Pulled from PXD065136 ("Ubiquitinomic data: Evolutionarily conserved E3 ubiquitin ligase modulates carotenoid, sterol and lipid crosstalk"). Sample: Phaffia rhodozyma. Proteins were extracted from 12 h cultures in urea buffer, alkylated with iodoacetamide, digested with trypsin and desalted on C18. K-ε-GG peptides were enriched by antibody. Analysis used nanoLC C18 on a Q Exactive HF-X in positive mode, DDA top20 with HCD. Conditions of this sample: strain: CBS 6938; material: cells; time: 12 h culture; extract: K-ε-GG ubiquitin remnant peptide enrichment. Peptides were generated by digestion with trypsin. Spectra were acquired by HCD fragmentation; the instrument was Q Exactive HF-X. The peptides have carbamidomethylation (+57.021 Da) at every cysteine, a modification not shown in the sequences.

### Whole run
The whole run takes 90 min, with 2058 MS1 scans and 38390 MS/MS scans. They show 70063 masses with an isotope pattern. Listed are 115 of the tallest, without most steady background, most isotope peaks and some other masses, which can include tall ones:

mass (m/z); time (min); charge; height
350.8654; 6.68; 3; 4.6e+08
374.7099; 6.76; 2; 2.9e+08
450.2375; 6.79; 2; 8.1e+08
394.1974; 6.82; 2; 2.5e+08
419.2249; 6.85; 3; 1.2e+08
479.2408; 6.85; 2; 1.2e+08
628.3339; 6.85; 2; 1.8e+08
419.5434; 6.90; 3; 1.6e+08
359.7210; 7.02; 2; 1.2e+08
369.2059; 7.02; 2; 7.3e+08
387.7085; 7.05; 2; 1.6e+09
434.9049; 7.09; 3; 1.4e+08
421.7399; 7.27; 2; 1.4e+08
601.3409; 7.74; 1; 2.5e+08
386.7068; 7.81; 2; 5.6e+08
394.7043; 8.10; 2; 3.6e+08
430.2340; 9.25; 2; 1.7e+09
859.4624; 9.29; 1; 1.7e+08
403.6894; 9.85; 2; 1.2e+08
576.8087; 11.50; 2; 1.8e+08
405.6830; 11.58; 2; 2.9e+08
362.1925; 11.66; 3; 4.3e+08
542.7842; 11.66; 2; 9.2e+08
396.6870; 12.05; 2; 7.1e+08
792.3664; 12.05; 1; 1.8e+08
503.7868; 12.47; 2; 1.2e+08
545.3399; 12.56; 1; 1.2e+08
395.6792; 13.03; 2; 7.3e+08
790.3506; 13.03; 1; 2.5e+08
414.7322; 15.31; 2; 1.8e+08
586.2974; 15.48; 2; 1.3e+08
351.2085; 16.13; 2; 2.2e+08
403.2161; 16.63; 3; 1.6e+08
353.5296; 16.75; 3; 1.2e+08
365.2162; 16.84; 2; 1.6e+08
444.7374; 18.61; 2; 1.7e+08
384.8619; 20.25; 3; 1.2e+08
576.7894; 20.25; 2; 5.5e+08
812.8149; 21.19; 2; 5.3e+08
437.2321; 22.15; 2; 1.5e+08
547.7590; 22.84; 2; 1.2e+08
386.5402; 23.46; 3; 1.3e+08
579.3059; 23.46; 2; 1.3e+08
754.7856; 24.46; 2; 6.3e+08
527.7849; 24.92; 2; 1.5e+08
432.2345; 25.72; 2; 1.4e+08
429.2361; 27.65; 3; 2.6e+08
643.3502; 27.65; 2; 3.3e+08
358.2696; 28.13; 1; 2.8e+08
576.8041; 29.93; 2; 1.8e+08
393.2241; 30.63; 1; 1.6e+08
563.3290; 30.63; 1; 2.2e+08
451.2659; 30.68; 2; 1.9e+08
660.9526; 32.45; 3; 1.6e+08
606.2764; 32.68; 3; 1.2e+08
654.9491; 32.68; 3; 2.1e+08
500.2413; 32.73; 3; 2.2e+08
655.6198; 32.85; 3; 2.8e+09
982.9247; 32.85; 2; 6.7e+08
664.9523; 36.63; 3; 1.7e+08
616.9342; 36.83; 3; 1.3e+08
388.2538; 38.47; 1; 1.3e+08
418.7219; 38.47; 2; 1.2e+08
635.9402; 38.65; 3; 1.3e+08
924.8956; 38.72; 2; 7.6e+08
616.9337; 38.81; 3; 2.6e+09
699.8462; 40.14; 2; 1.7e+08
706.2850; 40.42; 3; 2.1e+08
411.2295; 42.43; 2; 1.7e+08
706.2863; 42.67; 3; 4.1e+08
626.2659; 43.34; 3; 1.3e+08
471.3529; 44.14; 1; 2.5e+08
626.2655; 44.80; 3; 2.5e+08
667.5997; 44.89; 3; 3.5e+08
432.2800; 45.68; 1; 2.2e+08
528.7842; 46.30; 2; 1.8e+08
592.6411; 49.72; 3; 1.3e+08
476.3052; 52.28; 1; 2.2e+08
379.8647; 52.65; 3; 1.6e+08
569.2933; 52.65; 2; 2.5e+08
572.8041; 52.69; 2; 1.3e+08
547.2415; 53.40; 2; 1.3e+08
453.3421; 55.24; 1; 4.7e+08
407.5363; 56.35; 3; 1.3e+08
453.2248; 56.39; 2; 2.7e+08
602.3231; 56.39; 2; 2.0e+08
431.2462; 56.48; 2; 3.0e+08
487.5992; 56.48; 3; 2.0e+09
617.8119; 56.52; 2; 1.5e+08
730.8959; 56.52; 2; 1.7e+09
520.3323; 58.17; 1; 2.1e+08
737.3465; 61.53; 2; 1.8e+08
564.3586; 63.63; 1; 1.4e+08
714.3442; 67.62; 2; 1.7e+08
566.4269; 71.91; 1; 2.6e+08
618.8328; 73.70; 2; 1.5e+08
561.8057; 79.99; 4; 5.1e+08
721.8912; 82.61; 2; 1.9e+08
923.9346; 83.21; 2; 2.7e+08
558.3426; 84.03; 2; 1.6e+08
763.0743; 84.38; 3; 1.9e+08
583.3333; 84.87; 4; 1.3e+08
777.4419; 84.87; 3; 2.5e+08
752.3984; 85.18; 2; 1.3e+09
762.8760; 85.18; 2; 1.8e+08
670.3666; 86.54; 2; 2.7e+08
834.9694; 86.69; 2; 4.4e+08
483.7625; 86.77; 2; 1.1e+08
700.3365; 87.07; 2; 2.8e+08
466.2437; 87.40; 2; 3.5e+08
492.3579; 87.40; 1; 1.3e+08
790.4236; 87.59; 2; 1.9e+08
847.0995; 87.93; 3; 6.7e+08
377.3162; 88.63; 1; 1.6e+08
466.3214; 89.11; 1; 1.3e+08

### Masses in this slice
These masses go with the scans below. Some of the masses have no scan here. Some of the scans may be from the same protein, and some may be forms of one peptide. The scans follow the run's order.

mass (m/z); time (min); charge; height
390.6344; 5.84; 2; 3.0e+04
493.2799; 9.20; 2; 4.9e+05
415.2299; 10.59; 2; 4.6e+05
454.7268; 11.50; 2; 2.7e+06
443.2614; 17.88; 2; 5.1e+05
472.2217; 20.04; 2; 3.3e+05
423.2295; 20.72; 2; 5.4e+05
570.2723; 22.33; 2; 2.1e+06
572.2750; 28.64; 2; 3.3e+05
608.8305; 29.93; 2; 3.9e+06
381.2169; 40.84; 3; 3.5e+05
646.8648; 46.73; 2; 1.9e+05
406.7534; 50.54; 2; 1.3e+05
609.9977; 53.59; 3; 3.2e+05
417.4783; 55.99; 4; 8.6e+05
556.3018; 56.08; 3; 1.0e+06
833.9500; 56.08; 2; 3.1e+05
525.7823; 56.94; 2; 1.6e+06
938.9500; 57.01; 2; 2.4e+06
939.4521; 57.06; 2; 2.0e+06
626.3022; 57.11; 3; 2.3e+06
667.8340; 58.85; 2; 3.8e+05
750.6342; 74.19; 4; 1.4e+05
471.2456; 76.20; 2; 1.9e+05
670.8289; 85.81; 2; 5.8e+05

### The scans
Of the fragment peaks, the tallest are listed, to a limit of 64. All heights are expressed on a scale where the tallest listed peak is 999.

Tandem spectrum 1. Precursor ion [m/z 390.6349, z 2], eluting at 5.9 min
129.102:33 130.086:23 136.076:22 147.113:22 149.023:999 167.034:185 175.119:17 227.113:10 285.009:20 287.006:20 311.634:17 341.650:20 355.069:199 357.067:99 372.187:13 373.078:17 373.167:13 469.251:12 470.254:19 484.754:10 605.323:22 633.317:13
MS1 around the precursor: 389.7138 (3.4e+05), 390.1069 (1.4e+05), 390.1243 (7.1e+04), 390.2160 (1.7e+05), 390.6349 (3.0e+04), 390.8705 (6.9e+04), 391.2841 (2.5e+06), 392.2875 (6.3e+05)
Identified fragments: no ion series assigned
Interpretation: unassigned

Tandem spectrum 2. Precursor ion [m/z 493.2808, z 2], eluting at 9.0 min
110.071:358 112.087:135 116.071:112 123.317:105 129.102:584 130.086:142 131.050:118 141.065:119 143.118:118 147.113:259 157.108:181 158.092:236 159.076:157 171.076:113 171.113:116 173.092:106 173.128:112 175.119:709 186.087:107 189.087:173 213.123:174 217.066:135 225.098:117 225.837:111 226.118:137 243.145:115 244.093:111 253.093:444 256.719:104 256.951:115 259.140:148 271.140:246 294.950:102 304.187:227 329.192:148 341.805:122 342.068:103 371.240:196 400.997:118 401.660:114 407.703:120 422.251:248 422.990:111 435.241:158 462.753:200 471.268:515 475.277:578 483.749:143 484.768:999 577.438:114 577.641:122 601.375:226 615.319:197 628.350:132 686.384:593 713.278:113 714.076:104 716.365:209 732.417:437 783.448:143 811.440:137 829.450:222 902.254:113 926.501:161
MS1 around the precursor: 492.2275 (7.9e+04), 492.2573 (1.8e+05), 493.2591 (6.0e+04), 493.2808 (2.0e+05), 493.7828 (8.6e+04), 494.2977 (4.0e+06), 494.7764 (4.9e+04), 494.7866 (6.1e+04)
Identified fragments:
175.119  y1
615.319  y6
716.365  y7
829.450  y8
371.240  b3
811.440  b8
157.108  y1-18
158.092  y1-17
783.448  a8
484.768  precursor-17^2
112.087  immonium R-17
Interpretation: RLTPGTNAR (leaning)

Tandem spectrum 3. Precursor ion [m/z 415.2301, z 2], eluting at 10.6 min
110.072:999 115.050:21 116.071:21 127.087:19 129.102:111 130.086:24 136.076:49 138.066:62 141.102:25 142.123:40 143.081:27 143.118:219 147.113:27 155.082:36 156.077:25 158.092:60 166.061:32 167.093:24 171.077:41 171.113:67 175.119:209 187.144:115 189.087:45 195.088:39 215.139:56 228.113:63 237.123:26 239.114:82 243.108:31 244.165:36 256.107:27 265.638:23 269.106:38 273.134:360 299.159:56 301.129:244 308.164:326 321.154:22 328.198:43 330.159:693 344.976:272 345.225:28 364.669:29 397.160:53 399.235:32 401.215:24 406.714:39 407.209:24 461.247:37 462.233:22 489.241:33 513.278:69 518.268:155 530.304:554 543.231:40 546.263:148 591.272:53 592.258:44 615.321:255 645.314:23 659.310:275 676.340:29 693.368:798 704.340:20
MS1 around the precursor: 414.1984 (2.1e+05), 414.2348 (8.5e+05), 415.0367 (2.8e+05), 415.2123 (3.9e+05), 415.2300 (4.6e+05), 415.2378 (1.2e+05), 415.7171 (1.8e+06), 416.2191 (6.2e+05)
Identified fragments:
175.119  y1
461.247  y4
518.268  y5
615.321  y6
308.164  y6^2
215.139  b2
158.092  y1-17
299.159  y6-18^2
187.144  a2
406.714  precursor-17^2
Interpretation: LTPGTNAR (confident)
Further peaks fit a co-eluting peptide: HYNAGIR/2 at m/z 415.72, with b2 301.129, y3 345.225, y5 530.304, b5 543.231, y6 693.368

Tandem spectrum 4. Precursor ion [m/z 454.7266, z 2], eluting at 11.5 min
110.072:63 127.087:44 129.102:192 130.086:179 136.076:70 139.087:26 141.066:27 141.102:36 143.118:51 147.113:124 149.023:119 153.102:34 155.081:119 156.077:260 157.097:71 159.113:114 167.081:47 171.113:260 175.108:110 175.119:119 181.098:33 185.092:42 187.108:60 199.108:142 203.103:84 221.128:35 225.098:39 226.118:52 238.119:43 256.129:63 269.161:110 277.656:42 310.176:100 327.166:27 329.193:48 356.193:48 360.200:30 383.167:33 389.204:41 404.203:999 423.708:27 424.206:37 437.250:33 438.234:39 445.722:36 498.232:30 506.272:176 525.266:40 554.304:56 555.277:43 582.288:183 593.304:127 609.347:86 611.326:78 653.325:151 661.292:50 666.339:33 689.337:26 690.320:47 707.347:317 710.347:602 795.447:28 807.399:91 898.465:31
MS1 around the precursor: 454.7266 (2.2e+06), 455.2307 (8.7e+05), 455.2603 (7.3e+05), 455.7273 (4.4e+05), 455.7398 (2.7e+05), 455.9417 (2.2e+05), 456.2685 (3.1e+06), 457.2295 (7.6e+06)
Identified fragments:
147.113  y1
310.176  y2
438.234  y4
525.266  y5
582.288  y6
653.325  y7
710.347  y8
807.399  y9
404.203  y9^2
199.108  b2
256.129  b3
327.166  b4
129.102  y1-18
130.086  y1-17
181.098  b2-18
238.119  b3-18
171.113  a2
445.722  precursor-18^2
127.087  internal-PG-28
155.081  internal-PG
226.118  internal-PGA
136.076  immonium Y
Interpretation: TPGAGSGAYK (confident)

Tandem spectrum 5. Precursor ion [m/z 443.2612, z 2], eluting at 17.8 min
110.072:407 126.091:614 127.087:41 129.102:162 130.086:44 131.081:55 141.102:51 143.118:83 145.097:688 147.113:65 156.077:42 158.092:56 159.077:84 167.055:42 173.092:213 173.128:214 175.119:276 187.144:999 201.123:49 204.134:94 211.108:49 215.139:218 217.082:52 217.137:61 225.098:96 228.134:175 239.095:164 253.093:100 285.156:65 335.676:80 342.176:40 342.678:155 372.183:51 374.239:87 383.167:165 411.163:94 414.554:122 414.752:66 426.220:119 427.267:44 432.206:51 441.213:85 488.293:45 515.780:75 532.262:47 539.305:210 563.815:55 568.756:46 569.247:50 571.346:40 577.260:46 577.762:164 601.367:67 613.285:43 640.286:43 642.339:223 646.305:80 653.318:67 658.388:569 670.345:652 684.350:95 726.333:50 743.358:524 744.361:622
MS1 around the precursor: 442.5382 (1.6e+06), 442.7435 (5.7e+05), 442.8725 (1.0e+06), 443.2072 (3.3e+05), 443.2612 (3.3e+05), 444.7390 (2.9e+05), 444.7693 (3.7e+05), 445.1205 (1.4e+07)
Identified fragments: no ion series assigned
Interpretation: none found

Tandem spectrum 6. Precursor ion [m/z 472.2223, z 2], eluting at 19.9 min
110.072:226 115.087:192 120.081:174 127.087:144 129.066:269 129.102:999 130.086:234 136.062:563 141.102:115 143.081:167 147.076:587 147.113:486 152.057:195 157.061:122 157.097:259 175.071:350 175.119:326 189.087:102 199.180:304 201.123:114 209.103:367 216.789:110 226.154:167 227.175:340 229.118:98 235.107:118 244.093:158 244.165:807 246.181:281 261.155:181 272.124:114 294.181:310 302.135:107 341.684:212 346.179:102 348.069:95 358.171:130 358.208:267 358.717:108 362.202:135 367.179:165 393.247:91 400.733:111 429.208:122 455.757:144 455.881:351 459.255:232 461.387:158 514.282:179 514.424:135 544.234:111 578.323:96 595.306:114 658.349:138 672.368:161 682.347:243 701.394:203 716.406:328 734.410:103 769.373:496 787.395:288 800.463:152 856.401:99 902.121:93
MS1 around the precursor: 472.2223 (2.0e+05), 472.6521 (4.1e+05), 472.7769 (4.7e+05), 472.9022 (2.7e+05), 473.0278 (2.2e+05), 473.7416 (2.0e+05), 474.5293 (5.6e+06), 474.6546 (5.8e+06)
Identified fragments:
147.113  y1
294.181  y2
393.247  y3
595.306  y5
682.347  y6
769.373  y7
856.401  y8
175.071  b2
129.102  y1-18
130.086  y1-17
157.061  b2-18
244.093  b3-18
147.076  a2
302.135  internal-SDV
120.081  immonium F
Interpretation: SSSSSDVFK (confident)

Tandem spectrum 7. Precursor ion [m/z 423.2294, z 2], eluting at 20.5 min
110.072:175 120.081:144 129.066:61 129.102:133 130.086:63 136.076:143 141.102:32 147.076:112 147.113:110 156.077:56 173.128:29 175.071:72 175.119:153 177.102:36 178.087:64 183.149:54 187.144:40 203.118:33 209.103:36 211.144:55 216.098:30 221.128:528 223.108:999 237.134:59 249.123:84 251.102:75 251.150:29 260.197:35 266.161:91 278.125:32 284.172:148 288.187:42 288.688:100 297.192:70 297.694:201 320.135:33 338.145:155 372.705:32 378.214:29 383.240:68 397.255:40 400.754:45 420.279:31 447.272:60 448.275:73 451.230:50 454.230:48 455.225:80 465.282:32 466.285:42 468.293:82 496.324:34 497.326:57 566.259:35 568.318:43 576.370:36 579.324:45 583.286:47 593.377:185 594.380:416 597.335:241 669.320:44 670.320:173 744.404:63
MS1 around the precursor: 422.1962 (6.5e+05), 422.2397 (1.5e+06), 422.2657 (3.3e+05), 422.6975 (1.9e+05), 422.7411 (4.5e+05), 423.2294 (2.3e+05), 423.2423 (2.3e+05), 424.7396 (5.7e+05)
Identified fragments:
147.113  y1
260.197  y2
397.255  y3
468.293  y4
597.335  y5
744.404  y6
372.705  y6^2
249.123  b2
129.102  y1-18
130.086  y1-17
579.324  y5-18
221.128  a2
320.135  internal-EAH-18
338.145  internal-EAH
451.230  internal-EAHI
110.072  immonium H
120.081  immonium F
Interpretation: TFEAHIK (confident)

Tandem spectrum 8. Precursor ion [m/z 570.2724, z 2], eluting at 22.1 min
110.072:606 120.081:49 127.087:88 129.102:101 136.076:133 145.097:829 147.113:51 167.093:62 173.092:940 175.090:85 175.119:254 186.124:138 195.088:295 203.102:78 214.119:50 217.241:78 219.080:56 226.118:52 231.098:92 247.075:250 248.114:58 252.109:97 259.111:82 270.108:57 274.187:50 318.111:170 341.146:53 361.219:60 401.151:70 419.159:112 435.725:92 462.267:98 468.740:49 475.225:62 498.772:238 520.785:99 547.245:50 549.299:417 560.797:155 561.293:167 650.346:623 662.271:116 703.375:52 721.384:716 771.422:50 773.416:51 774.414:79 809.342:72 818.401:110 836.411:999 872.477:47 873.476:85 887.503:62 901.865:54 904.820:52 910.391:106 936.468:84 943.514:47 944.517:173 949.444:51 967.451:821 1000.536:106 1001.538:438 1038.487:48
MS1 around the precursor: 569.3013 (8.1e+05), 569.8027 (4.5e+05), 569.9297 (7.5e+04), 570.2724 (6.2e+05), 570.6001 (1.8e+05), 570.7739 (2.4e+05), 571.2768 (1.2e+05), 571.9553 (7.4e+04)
Identified fragments:
175.119  y1
274.187  y2
361.219  y3
462.267  y4
549.299  y5
650.346  y6
721.384  y7
836.411  y8
967.451  y9
1038.487  y10
173.092  b2
419.159  b4
703.375  y7-18
818.401  y8-18
949.444  y9-18
475.225  y9-18^2
401.151  b4-18
145.097  a2
219.080  internal-MD-28
247.075  internal-MD
318.111  internal-AMD
Interpretation: TAMDATSTSVR (confident)

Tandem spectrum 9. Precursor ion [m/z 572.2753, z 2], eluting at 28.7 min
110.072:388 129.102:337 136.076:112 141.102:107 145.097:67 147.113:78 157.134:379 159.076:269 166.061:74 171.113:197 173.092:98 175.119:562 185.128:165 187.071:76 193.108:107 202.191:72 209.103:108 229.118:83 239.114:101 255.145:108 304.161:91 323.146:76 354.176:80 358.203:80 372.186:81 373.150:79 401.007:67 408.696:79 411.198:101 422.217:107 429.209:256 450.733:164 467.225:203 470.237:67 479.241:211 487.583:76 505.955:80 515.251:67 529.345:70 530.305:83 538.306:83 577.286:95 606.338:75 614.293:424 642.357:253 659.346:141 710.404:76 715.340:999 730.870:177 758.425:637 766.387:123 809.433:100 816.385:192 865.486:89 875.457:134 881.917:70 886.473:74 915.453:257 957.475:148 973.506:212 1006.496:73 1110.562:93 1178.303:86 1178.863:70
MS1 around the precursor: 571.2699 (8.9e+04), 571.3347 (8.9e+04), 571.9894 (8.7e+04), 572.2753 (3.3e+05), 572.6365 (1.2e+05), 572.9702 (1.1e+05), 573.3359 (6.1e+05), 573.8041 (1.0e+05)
Identified fragments:
175.119  y1
304.161  y2
467.225  y3
614.293  y4
715.340  y5
957.475  y6
479.241  y6^2
187.071  b2
429.209  b3
470.237  y6-18^2
411.198  b3-18
159.076  a2
136.076  immonium Y
Interpretation: DAK[+114.0429]TFYER (confident)
Further peaks fit a co-eluting peptide: AIAHNVHSQVENLQR/3 at m/z 572.64, with b2 185.128, y4 530.305, b6 606.338, y5 659.346, y7 886.473, y8 973.506, y9 1110.562

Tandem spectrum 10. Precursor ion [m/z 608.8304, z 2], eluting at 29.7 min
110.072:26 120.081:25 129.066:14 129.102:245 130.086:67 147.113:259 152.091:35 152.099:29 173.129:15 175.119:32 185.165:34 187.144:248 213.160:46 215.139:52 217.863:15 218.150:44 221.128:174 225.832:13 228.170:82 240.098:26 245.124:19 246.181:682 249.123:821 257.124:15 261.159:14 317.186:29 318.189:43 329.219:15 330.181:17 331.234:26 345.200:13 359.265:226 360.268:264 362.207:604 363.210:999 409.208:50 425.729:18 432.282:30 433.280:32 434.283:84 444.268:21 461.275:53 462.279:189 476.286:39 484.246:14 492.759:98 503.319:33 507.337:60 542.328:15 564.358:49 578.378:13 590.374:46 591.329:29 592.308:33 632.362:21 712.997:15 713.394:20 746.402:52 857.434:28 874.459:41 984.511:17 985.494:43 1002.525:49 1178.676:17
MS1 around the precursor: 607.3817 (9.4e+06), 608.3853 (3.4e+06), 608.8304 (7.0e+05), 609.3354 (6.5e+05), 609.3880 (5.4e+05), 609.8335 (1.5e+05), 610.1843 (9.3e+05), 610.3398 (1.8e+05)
Identified fragments:
147.113  y1
218.150  y2
331.234  y3
432.282  y4
503.319  y5
632.362  y6
746.402  y7
874.459  y8
1002.525  y9
215.139  b2
129.102  y1-18
130.086  y1-17
857.434  y8-17
984.511  y9-18
985.494  y9-17
492.759  y9-18^2
187.144  a2
Interpretation: TLQQNEATLAK (confident)

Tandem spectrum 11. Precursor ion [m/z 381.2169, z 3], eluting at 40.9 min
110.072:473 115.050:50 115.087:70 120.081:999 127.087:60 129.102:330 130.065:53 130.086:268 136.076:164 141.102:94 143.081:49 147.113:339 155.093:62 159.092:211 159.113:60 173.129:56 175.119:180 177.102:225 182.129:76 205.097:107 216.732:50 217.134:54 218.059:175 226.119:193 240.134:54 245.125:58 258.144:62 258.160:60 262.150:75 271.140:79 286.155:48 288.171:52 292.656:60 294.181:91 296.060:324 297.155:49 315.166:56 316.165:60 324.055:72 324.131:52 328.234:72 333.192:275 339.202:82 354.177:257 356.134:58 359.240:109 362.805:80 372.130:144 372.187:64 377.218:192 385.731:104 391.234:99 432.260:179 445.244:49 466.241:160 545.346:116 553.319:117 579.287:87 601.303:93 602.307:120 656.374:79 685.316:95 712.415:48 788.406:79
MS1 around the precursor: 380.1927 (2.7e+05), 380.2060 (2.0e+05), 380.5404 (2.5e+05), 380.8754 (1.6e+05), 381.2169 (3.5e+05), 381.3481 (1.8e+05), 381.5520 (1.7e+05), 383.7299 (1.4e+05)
Identified fragments:
147.113  y1
333.192  y2
432.260  y3
545.346  y4
385.731  y6^2
372.187  b2
129.102  y1-18
130.086  y1-17
316.165  y2-17
656.374  y5-17
377.218  y6-17^2
354.177  b2-18
226.119  b3-18^2
579.287  b4-18
339.202  internal-PQI
159.092  immonium W
Interpretation: EK[+114.0429]PQIVWK (confident)

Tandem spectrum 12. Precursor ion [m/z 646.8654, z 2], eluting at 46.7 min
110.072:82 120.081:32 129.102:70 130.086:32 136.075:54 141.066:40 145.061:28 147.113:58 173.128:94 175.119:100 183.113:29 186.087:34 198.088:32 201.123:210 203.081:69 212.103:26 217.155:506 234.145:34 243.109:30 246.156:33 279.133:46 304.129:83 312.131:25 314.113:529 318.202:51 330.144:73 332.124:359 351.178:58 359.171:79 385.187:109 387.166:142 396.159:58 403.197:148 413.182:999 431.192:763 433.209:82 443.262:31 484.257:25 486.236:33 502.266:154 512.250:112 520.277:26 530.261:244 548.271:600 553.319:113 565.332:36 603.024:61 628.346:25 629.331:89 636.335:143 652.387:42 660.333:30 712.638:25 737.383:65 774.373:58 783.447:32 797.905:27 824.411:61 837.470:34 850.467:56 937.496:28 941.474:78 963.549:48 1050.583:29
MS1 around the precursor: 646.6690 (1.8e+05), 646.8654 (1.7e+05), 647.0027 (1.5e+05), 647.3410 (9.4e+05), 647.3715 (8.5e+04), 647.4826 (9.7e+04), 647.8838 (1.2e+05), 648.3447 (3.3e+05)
Identified fragments:
147.113  y1
234.145  y2
636.335  y6
737.383  y7
850.467  y8
963.549  y9
1050.583  y10
443.262  b3
129.102  y1-18
130.086  y1-17
120.081  immonium F
Interpretation: K[+114.0429]SILTPGTFSK (fairly confident)

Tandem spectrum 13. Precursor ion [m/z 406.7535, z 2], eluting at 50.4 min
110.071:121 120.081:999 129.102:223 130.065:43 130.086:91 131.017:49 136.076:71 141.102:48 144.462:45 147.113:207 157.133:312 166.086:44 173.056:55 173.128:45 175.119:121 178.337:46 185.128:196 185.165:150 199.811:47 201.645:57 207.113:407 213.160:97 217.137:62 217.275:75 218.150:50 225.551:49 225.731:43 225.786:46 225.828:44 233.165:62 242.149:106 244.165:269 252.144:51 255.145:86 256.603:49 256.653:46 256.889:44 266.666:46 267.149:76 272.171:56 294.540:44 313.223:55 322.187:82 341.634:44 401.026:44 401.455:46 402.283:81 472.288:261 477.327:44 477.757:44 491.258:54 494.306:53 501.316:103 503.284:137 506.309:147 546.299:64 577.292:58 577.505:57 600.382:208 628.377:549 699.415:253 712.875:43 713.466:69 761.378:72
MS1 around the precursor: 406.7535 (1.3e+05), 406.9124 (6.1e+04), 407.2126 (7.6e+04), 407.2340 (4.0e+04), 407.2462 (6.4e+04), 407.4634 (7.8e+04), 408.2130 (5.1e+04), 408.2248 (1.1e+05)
Identified fragments:
175.119  y1
272.171  y2
472.288  y4
628.377  y6
699.415  y7
185.128  b2
242.149  b3
255.145  y2-17
157.133  a2
Interpretation: LAGVSIPR (confident)

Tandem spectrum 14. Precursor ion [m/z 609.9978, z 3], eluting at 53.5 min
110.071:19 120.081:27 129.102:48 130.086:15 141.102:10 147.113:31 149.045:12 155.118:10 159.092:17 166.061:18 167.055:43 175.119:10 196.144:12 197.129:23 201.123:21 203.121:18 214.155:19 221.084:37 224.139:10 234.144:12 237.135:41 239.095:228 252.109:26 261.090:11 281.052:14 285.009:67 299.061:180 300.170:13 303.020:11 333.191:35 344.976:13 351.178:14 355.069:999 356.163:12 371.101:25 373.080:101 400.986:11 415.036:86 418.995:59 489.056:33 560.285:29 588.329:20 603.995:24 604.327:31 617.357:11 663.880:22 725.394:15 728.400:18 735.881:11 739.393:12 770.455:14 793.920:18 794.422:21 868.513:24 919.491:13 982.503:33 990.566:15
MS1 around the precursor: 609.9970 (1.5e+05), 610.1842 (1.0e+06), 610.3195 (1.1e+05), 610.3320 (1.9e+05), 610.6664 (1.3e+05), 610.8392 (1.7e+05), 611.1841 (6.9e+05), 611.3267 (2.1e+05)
Identified fragments:
147.113  y1
333.191  y2
770.455  y6
663.880  y10^2
728.400  y11^2
793.920  y12^2
129.102  y1-18
130.086  y1-17
224.139  b2-18
356.163  b3-17
739.393  b12-18^2
214.155  a2
603.995  precursor-18^3
604.327  precursor-17^3
159.092  immonium W
794.422  y12^2 isotope
Interpretation: QLMEGK[+114.0429]EKPQIVWK (tentative); QLMEGKEK[+114.0429]PQIVWK (doubtful)
The fragments leave the site open.

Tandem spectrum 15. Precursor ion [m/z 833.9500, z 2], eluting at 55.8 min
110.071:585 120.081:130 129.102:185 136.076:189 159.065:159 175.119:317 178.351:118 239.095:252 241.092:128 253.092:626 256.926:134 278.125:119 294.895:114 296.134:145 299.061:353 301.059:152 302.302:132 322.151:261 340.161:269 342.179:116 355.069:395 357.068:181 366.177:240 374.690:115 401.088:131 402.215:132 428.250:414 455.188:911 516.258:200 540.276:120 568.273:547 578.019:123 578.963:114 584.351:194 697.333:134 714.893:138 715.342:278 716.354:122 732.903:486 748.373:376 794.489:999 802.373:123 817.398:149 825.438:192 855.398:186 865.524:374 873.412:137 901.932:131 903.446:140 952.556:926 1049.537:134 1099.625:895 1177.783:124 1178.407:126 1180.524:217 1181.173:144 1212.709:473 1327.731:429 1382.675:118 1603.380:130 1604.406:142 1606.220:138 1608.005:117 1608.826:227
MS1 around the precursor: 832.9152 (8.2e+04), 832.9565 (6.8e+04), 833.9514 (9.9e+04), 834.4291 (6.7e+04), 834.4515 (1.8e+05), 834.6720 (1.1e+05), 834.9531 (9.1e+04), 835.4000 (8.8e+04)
Identified fragments:
428.250  y4
584.351  y5
794.489  y7
865.524  y8
952.556  y9
1099.625  y10
1212.709  y11
1327.731  y12
732.903  y13^2
340.161  b3
455.188  b4
568.273  b5
715.342  b6
802.373  b7
873.412  b8
129.102  y1-18
322.151  b3-18
697.333  b6-18
855.398  b8-18
540.276  a5
825.438  precursor-17^2
253.092  internal-HD
366.177  internal-HDL
110.071  immonium H
120.081  immonium F
Interpretation: TTHDLFSAPIRPPSK (confident)

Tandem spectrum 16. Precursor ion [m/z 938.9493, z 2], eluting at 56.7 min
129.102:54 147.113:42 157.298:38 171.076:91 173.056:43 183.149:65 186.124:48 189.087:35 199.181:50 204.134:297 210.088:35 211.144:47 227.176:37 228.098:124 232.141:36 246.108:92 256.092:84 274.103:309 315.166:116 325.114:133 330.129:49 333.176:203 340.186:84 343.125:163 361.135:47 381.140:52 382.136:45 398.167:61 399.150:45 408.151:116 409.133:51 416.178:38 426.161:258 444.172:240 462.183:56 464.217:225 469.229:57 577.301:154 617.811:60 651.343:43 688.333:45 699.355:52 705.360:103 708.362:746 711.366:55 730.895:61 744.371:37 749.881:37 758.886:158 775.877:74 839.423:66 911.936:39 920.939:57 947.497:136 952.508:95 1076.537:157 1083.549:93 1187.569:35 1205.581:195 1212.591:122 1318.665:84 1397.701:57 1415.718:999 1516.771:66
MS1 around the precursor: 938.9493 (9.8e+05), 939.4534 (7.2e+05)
Identified fragments:
147.113  y1
204.134  y2
333.176  y3
464.217  y4
577.301  y5
705.360  y6
947.497  y7
1076.537  y8
1205.581  y9
1318.665  y10
1415.718  y11
708.362  y11^2
1516.771  y12
758.886  y12^2
173.056  b2
274.103  b3
361.135  b4
462.183  b5
129.102  y1-18
186.124  y2-18
315.166  y3-18
688.333  y6-17
1187.569  y9-18
1397.701  y11-18
699.355  y11-18^2
749.881  y12-18^2
256.092  b3-18
343.125  b4-18
444.172  b5-18
246.108  a3
171.076  internal-TS-18
183.149  internal-PL-28
189.087  internal-TS
211.144  internal-PL
340.186  internal-PLE
469.229  internal-PLEE
711.366  internal-PLEEK[+114.0429]
839.423  internal-PLEEK[+114.0429]Q
Interpretation: DGTSTPLEEK[+114.0429]QLMEGK (confident)

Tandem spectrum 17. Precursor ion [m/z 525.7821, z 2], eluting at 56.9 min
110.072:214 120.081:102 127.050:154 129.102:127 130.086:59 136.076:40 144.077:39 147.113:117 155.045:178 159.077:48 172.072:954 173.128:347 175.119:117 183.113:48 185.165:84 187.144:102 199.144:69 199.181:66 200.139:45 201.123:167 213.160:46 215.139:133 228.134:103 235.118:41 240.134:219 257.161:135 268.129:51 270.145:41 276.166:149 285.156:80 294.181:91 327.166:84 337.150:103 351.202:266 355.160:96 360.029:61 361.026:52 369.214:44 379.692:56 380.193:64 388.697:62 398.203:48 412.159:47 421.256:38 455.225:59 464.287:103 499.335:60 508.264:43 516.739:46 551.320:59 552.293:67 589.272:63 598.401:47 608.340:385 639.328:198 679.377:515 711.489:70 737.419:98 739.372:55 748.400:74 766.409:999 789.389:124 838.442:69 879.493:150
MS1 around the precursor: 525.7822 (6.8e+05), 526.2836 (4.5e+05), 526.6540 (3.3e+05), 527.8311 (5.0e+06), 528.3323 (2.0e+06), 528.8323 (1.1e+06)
Identified fragments:
147.113  y1
294.181  y2
351.202  y3
464.287  y4
551.320  y5
276.166  y5^2
608.340  y6
679.377  y7
766.409  y8
879.493  y9
172.072  b2
285.156  b3
129.102  y1-18
130.086  y1-17
748.400  y8-18
155.045  b2-17
268.129  b3-17
355.160  b4-17
739.372  b9-18
144.077  a2
257.161  a3
159.077  internal-SA
173.128  internal-IS-28
183.113  internal-IS-18
200.139  internal-NI-28
201.123  internal-IS
228.134  internal-NI
120.081  immonium F
Interpretation: GNISAGSLGFK (confident)

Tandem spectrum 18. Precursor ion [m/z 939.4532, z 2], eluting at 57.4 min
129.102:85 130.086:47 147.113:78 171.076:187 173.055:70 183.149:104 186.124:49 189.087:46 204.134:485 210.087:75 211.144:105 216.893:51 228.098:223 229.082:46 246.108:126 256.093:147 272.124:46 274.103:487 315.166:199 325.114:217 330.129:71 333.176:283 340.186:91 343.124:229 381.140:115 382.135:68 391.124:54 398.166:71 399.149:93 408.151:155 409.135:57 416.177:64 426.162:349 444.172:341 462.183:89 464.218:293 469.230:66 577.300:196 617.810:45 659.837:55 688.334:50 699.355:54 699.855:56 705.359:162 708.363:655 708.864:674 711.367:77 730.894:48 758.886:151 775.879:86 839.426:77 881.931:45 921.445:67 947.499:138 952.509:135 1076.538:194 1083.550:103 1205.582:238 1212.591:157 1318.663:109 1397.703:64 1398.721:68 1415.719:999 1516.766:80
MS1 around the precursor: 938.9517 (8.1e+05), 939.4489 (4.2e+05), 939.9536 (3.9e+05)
Identified fragments:
147.113  y1
204.134  y2
333.176  y3
464.218  y4
577.300  y5
705.359  y6
947.499  y7
1076.538  y8
1205.582  y9
1318.663  y10
659.837  y10^2
1415.719  y11
708.363  y11^2
1516.766  y12
758.886  y12^2
173.055  b2
274.103  b3
462.183  b5
129.102  y1-18
130.086  y1-17
186.124  y2-18
315.166  y3-18
688.334  y6-17
1397.703  y11-18
699.355  y11-18^2
699.855  y11-17^2
256.093  b3-18
343.124  b4-18
444.172  b5-18
246.108  a3
171.076  internal-TS-18
183.149  internal-PL-28
189.087  internal-TS
211.144  internal-PL
340.186  internal-PLE
469.230  internal-PLEE
711.367  internal-PLEEK[+114.0429]
839.426  internal-PLEEK[+114.0429]Q
708.864  y11^2 isotope
Interpretation: DGTSTPLEEK[+114.0429]QLMEGK isolated at M+1 (confident)

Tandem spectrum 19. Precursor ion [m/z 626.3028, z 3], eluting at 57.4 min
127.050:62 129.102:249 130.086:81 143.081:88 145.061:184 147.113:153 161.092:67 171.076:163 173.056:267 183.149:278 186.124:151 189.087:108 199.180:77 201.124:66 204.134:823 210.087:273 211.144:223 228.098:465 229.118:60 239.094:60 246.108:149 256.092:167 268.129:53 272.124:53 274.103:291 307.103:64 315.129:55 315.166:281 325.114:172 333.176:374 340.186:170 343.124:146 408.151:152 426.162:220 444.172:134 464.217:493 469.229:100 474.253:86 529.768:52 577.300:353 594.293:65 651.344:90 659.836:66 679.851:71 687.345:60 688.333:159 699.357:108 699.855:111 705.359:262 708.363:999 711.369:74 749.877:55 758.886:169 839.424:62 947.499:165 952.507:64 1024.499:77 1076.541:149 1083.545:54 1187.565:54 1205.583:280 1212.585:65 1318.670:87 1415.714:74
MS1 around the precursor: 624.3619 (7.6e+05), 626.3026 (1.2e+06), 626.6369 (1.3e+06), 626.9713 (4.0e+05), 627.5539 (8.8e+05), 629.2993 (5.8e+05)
Same neutral mass as scan 16, at another charge. The peaks in common include scan 16's y6, y7, y8, y9, y10, y11, y11^2 and y12^2.
Identified fragments:
147.113  y1
204.134  y2
333.176  y3
464.217  y4
577.300  y5
705.359  y6
947.499  y7
474.253  y7^2
1076.541  y8
1205.583  y9
1318.670  y10
659.836  y10^2
1415.714  y11
708.363  y11^2
758.886  y12^2
173.056  b2
274.103  b3
129.102  y1-18
130.086  y1-17
186.124  y2-18
315.166  y3-18
687.345  y6-18
688.333  y6-17
529.768  y8-18^2
1187.565  y9-18
594.293  y9-18^2
699.357  y11-18^2
699.855  y11-17^2
749.877  y12-18^2
256.092  b3-18
343.124  b4-18
444.172  b5-18
145.061  a2
246.108  a3
161.092  internal-TS-28
171.076  internal-TS-18
183.149  internal-PL-28
189.087  internal-TS
211.144  internal-PL
340.186  internal-PLE
469.229  internal-PLEE
711.369  internal-PLEEK[+114.0429]
839.424  internal-PLEEK[+114.0429]Q
Interpretation: DGTSTPLEEK[+114.0429]QLMEGK (confident)

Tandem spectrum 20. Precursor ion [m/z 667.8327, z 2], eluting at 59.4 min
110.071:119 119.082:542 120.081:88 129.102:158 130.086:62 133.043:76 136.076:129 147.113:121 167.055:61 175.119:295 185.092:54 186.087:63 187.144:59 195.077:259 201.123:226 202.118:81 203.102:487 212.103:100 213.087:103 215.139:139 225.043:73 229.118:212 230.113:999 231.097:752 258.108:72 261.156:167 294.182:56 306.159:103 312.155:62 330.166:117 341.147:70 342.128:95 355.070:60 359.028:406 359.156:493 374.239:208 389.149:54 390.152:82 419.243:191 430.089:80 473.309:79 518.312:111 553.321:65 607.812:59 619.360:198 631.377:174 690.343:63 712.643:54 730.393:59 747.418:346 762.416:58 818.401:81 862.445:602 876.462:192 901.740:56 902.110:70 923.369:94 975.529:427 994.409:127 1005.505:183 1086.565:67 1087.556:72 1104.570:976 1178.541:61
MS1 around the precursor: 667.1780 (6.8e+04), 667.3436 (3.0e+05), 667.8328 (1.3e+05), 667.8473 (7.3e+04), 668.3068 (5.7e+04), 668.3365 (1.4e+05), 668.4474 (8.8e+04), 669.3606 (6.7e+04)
Identified fragments:
147.113  y1
261.156  y2
374.239  y3
473.309  y4
631.377  y6
762.416  y7
876.462  y8
1005.505  y9
1104.570  y10
231.097  b2
330.166  b3
129.102  y1-18
130.086  y1-17
1086.565  y10-18
213.087  b2-18
312.155  b3-18
203.102  a2
Interpretation: TEVENMSAVLNK (confident)
Further peaks fit a co-eluting peptide: TQEIDQTVLMR/2 at m/z 667.34, with y1 175.119, b2 230.113, y2 306.159, b3 359.156, y3 419.243, y4 518.312, y5 619.360, y6 747.418, y7 862.445, y8 975.529

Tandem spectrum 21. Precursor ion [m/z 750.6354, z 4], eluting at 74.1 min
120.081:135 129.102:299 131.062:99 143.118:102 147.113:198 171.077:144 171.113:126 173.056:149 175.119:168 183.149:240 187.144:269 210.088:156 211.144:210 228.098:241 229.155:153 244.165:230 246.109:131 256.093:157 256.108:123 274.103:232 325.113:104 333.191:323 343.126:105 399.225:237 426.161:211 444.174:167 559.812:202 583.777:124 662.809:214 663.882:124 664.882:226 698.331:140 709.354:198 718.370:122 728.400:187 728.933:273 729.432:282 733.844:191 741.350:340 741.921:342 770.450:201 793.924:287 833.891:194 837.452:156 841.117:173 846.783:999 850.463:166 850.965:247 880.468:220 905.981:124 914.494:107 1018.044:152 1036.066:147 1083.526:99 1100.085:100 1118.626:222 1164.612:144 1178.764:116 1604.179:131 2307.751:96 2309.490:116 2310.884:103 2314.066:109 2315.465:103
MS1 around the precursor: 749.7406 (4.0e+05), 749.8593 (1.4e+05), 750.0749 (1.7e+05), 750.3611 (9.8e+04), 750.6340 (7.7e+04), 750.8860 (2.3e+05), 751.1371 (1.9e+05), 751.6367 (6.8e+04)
Compared with scan 19, this peptide measures about 1122.63 Da heavier. The peaks in common include that scan's b2, b3 and y1.
Identified fragments:
147.113  y1
333.191  y2
770.450  y6
663.882  y10^2
728.400  y11^2
793.924  y12^2
850.463  y13^2
914.494  y14^2
1100.085  y16^2
1164.612  y17^2
846.783  y19^3
880.468  y20^3
173.056  b2
274.103  b3
129.102  y1-18
905.981  y14-17^2
256.093  b3-18
343.126  b4-18
444.174  b5-18
246.109  a3
399.225  internal-STPL
850.965  y13^2 isotope
Interpretation: DGTSTPLEEK[+114.0429]QLMEGKEK[+114.0429]PQIVWK (tentative); DGTSTPLEEK[+114.0429]QLMEGK[+114.0429]EKPQIVWK (tentative)
The fragments leave the site open.

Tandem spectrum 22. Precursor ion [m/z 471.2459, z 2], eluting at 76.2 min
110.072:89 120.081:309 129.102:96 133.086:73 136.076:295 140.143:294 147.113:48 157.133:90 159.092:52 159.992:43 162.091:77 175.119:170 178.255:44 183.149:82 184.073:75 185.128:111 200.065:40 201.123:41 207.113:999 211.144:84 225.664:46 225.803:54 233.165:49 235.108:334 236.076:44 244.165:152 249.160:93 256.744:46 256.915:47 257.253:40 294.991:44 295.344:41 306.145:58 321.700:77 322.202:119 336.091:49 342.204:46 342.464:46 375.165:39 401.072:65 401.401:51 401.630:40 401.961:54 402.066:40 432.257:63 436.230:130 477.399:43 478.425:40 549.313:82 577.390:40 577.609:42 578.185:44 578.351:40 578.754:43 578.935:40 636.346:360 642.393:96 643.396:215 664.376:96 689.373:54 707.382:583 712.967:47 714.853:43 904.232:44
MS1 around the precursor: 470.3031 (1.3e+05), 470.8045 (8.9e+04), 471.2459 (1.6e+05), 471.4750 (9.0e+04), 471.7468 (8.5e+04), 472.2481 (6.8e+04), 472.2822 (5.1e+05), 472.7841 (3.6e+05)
Identified fragments:
175.119  y1
436.230  y3
549.313  y4
636.346  y5
707.382  y6
235.108  b2
306.145  b3
689.373  y6-18
375.165  b4-18
207.113  a2
201.123  internal-SI
120.081  immonium F
Interpretation: SFASIFNR (confident)

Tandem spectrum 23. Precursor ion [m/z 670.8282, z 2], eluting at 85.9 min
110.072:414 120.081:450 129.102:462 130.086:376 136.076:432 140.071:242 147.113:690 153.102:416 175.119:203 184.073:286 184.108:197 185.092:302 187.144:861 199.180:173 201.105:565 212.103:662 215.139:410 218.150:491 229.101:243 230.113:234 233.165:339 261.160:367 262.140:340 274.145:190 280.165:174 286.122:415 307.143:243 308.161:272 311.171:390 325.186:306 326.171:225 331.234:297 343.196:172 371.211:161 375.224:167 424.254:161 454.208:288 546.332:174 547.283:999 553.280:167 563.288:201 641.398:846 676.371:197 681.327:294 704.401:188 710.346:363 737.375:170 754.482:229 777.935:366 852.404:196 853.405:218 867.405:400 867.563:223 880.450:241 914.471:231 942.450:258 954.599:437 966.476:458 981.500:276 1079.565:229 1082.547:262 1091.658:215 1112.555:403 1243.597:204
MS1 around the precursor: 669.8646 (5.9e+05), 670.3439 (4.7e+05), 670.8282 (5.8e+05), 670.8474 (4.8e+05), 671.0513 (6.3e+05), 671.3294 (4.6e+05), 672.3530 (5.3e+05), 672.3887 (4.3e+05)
Identified fragments:
147.113  y1
307.143  y2
454.208  y3
553.280  y4
942.450  y7
1112.555  y9
1243.597  y10
229.101  b2
286.122  b3
129.102  y1-18
130.086  y1-17
201.105  a2
120.081  immonium F
Interpretation: PMGINFQVFCK (confident)

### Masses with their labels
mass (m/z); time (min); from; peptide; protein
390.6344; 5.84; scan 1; unlabelled; -
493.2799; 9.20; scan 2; RLTPGTNAR (uncertain); Atp-dependent transporter (A0A0F7SLY6), if the peptide is right
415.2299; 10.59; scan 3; LTPGTNAR; Atp-dependent transporter (A0A0F7SLY6)
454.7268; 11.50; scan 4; TPGAGSGAYK; Uncharacterized protein (A0A0F7SS66)
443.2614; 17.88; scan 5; unlabelled; -
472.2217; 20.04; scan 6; SSSSSDVFK; Uncharacterized protein (A0A0F7STH3)
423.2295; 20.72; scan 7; TFEAHIK; Uncharacterized protein (A0A0F7SS66)
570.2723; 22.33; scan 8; TAMDATSTSVR; Uncharacterized protein (A0A0F7STH3)
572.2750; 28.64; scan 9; DAK[+114.0429]TFYER; Atp-dependent transporter (A0A0F7SLY6)
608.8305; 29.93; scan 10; TLQQNEATLAK; Uncharacterized protein (A0A0F7STH3)
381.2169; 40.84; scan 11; EK[+114.0429]PQIVWK; Squalene monooxygenase (A0A0F7SR14)
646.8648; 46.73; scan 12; K[+114.0429]SILTPGTFSK; Uncharacterized protein (A0A0F7STH3)
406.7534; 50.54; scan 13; LAGVSIPR; Uncharacterized protein (A0A0F7STH3)
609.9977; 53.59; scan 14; QLMEGK[+114.0429]EKPQIVWK (site uncertain); Squalene monooxygenase (A0A0F7SR14)
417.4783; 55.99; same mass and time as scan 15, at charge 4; TTHDLFSAPIRPPSK; TPR repeat-containing protein (A0A0F7SR00)
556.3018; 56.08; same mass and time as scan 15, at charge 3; TTHDLFSAPIRPPSK; TPR repeat-containing protein (A0A0F7SR00)
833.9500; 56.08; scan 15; TTHDLFSAPIRPPSK; TPR repeat-containing protein (A0A0F7SR00)
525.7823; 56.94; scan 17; GNISAGSLGFK; Uncharacterized protein (A0A0F7STH3)
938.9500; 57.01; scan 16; DGTSTPLEEK[+114.0429]QLMEGK; Squalene monooxygenase (A0A0F7SR14)
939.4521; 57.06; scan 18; DGTSTPLEEK[+114.0429]QLMEGK isolated at M+1; Squalene monooxygenase (A0A0F7SR14)
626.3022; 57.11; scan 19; DGTSTPLEEK[+114.0429]QLMEGK; Squalene monooxygenase (A0A0F7SR14)
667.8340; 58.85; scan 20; TEVENMSAVLNK; Uncharacterized protein (A0A0F7STH3)
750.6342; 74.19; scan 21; DGTSTPLEEK[+114.0429]QLMEGKEK[+114.0429]PQIVWK (site uncertain); Squalene monooxygenase (A0A0F7SR14)
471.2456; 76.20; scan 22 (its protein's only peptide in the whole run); SFASIFNR; -domain-containing protein (A0A0F7SLY4) (rests on one peptide)
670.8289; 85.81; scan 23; PMGINFQVFCK; Uncharacterized protein (A0A0F7STH3)

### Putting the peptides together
- Scans 3 and 9: 2 peptides of Atp-dependent transporter (A0A0F7SLY6, Phaffia rhodozyma). These scans cover residues 66-73 and 281-288 of its 297 residues. Scan 2 may belong here too.
- Scans 4 and 7: 2 peptides of Uncharacterized protein (A0A0F7SS66, Phaffia rhodozyma). These scans cover residues 13-19 and 247-256 of its 596 residues.
- Scans 6, 8, 10, 12, 13, 17, 20 and 23: 8 peptides of Uncharacterized protein (A0A0F7STH3, Phaffia rhodozyma). These scans cover residues 112-122, 186-204, 313-321, 363-374, 385-395 and 406-427 of its 462 residues.
- Scans 11, 14, 16, 18, 19 and 21: 4 peptides of Squalene monooxygenase (A0A0F7SR14, Phaffia rhodozyma). These scans cover residues 458-481 of its 515 residues.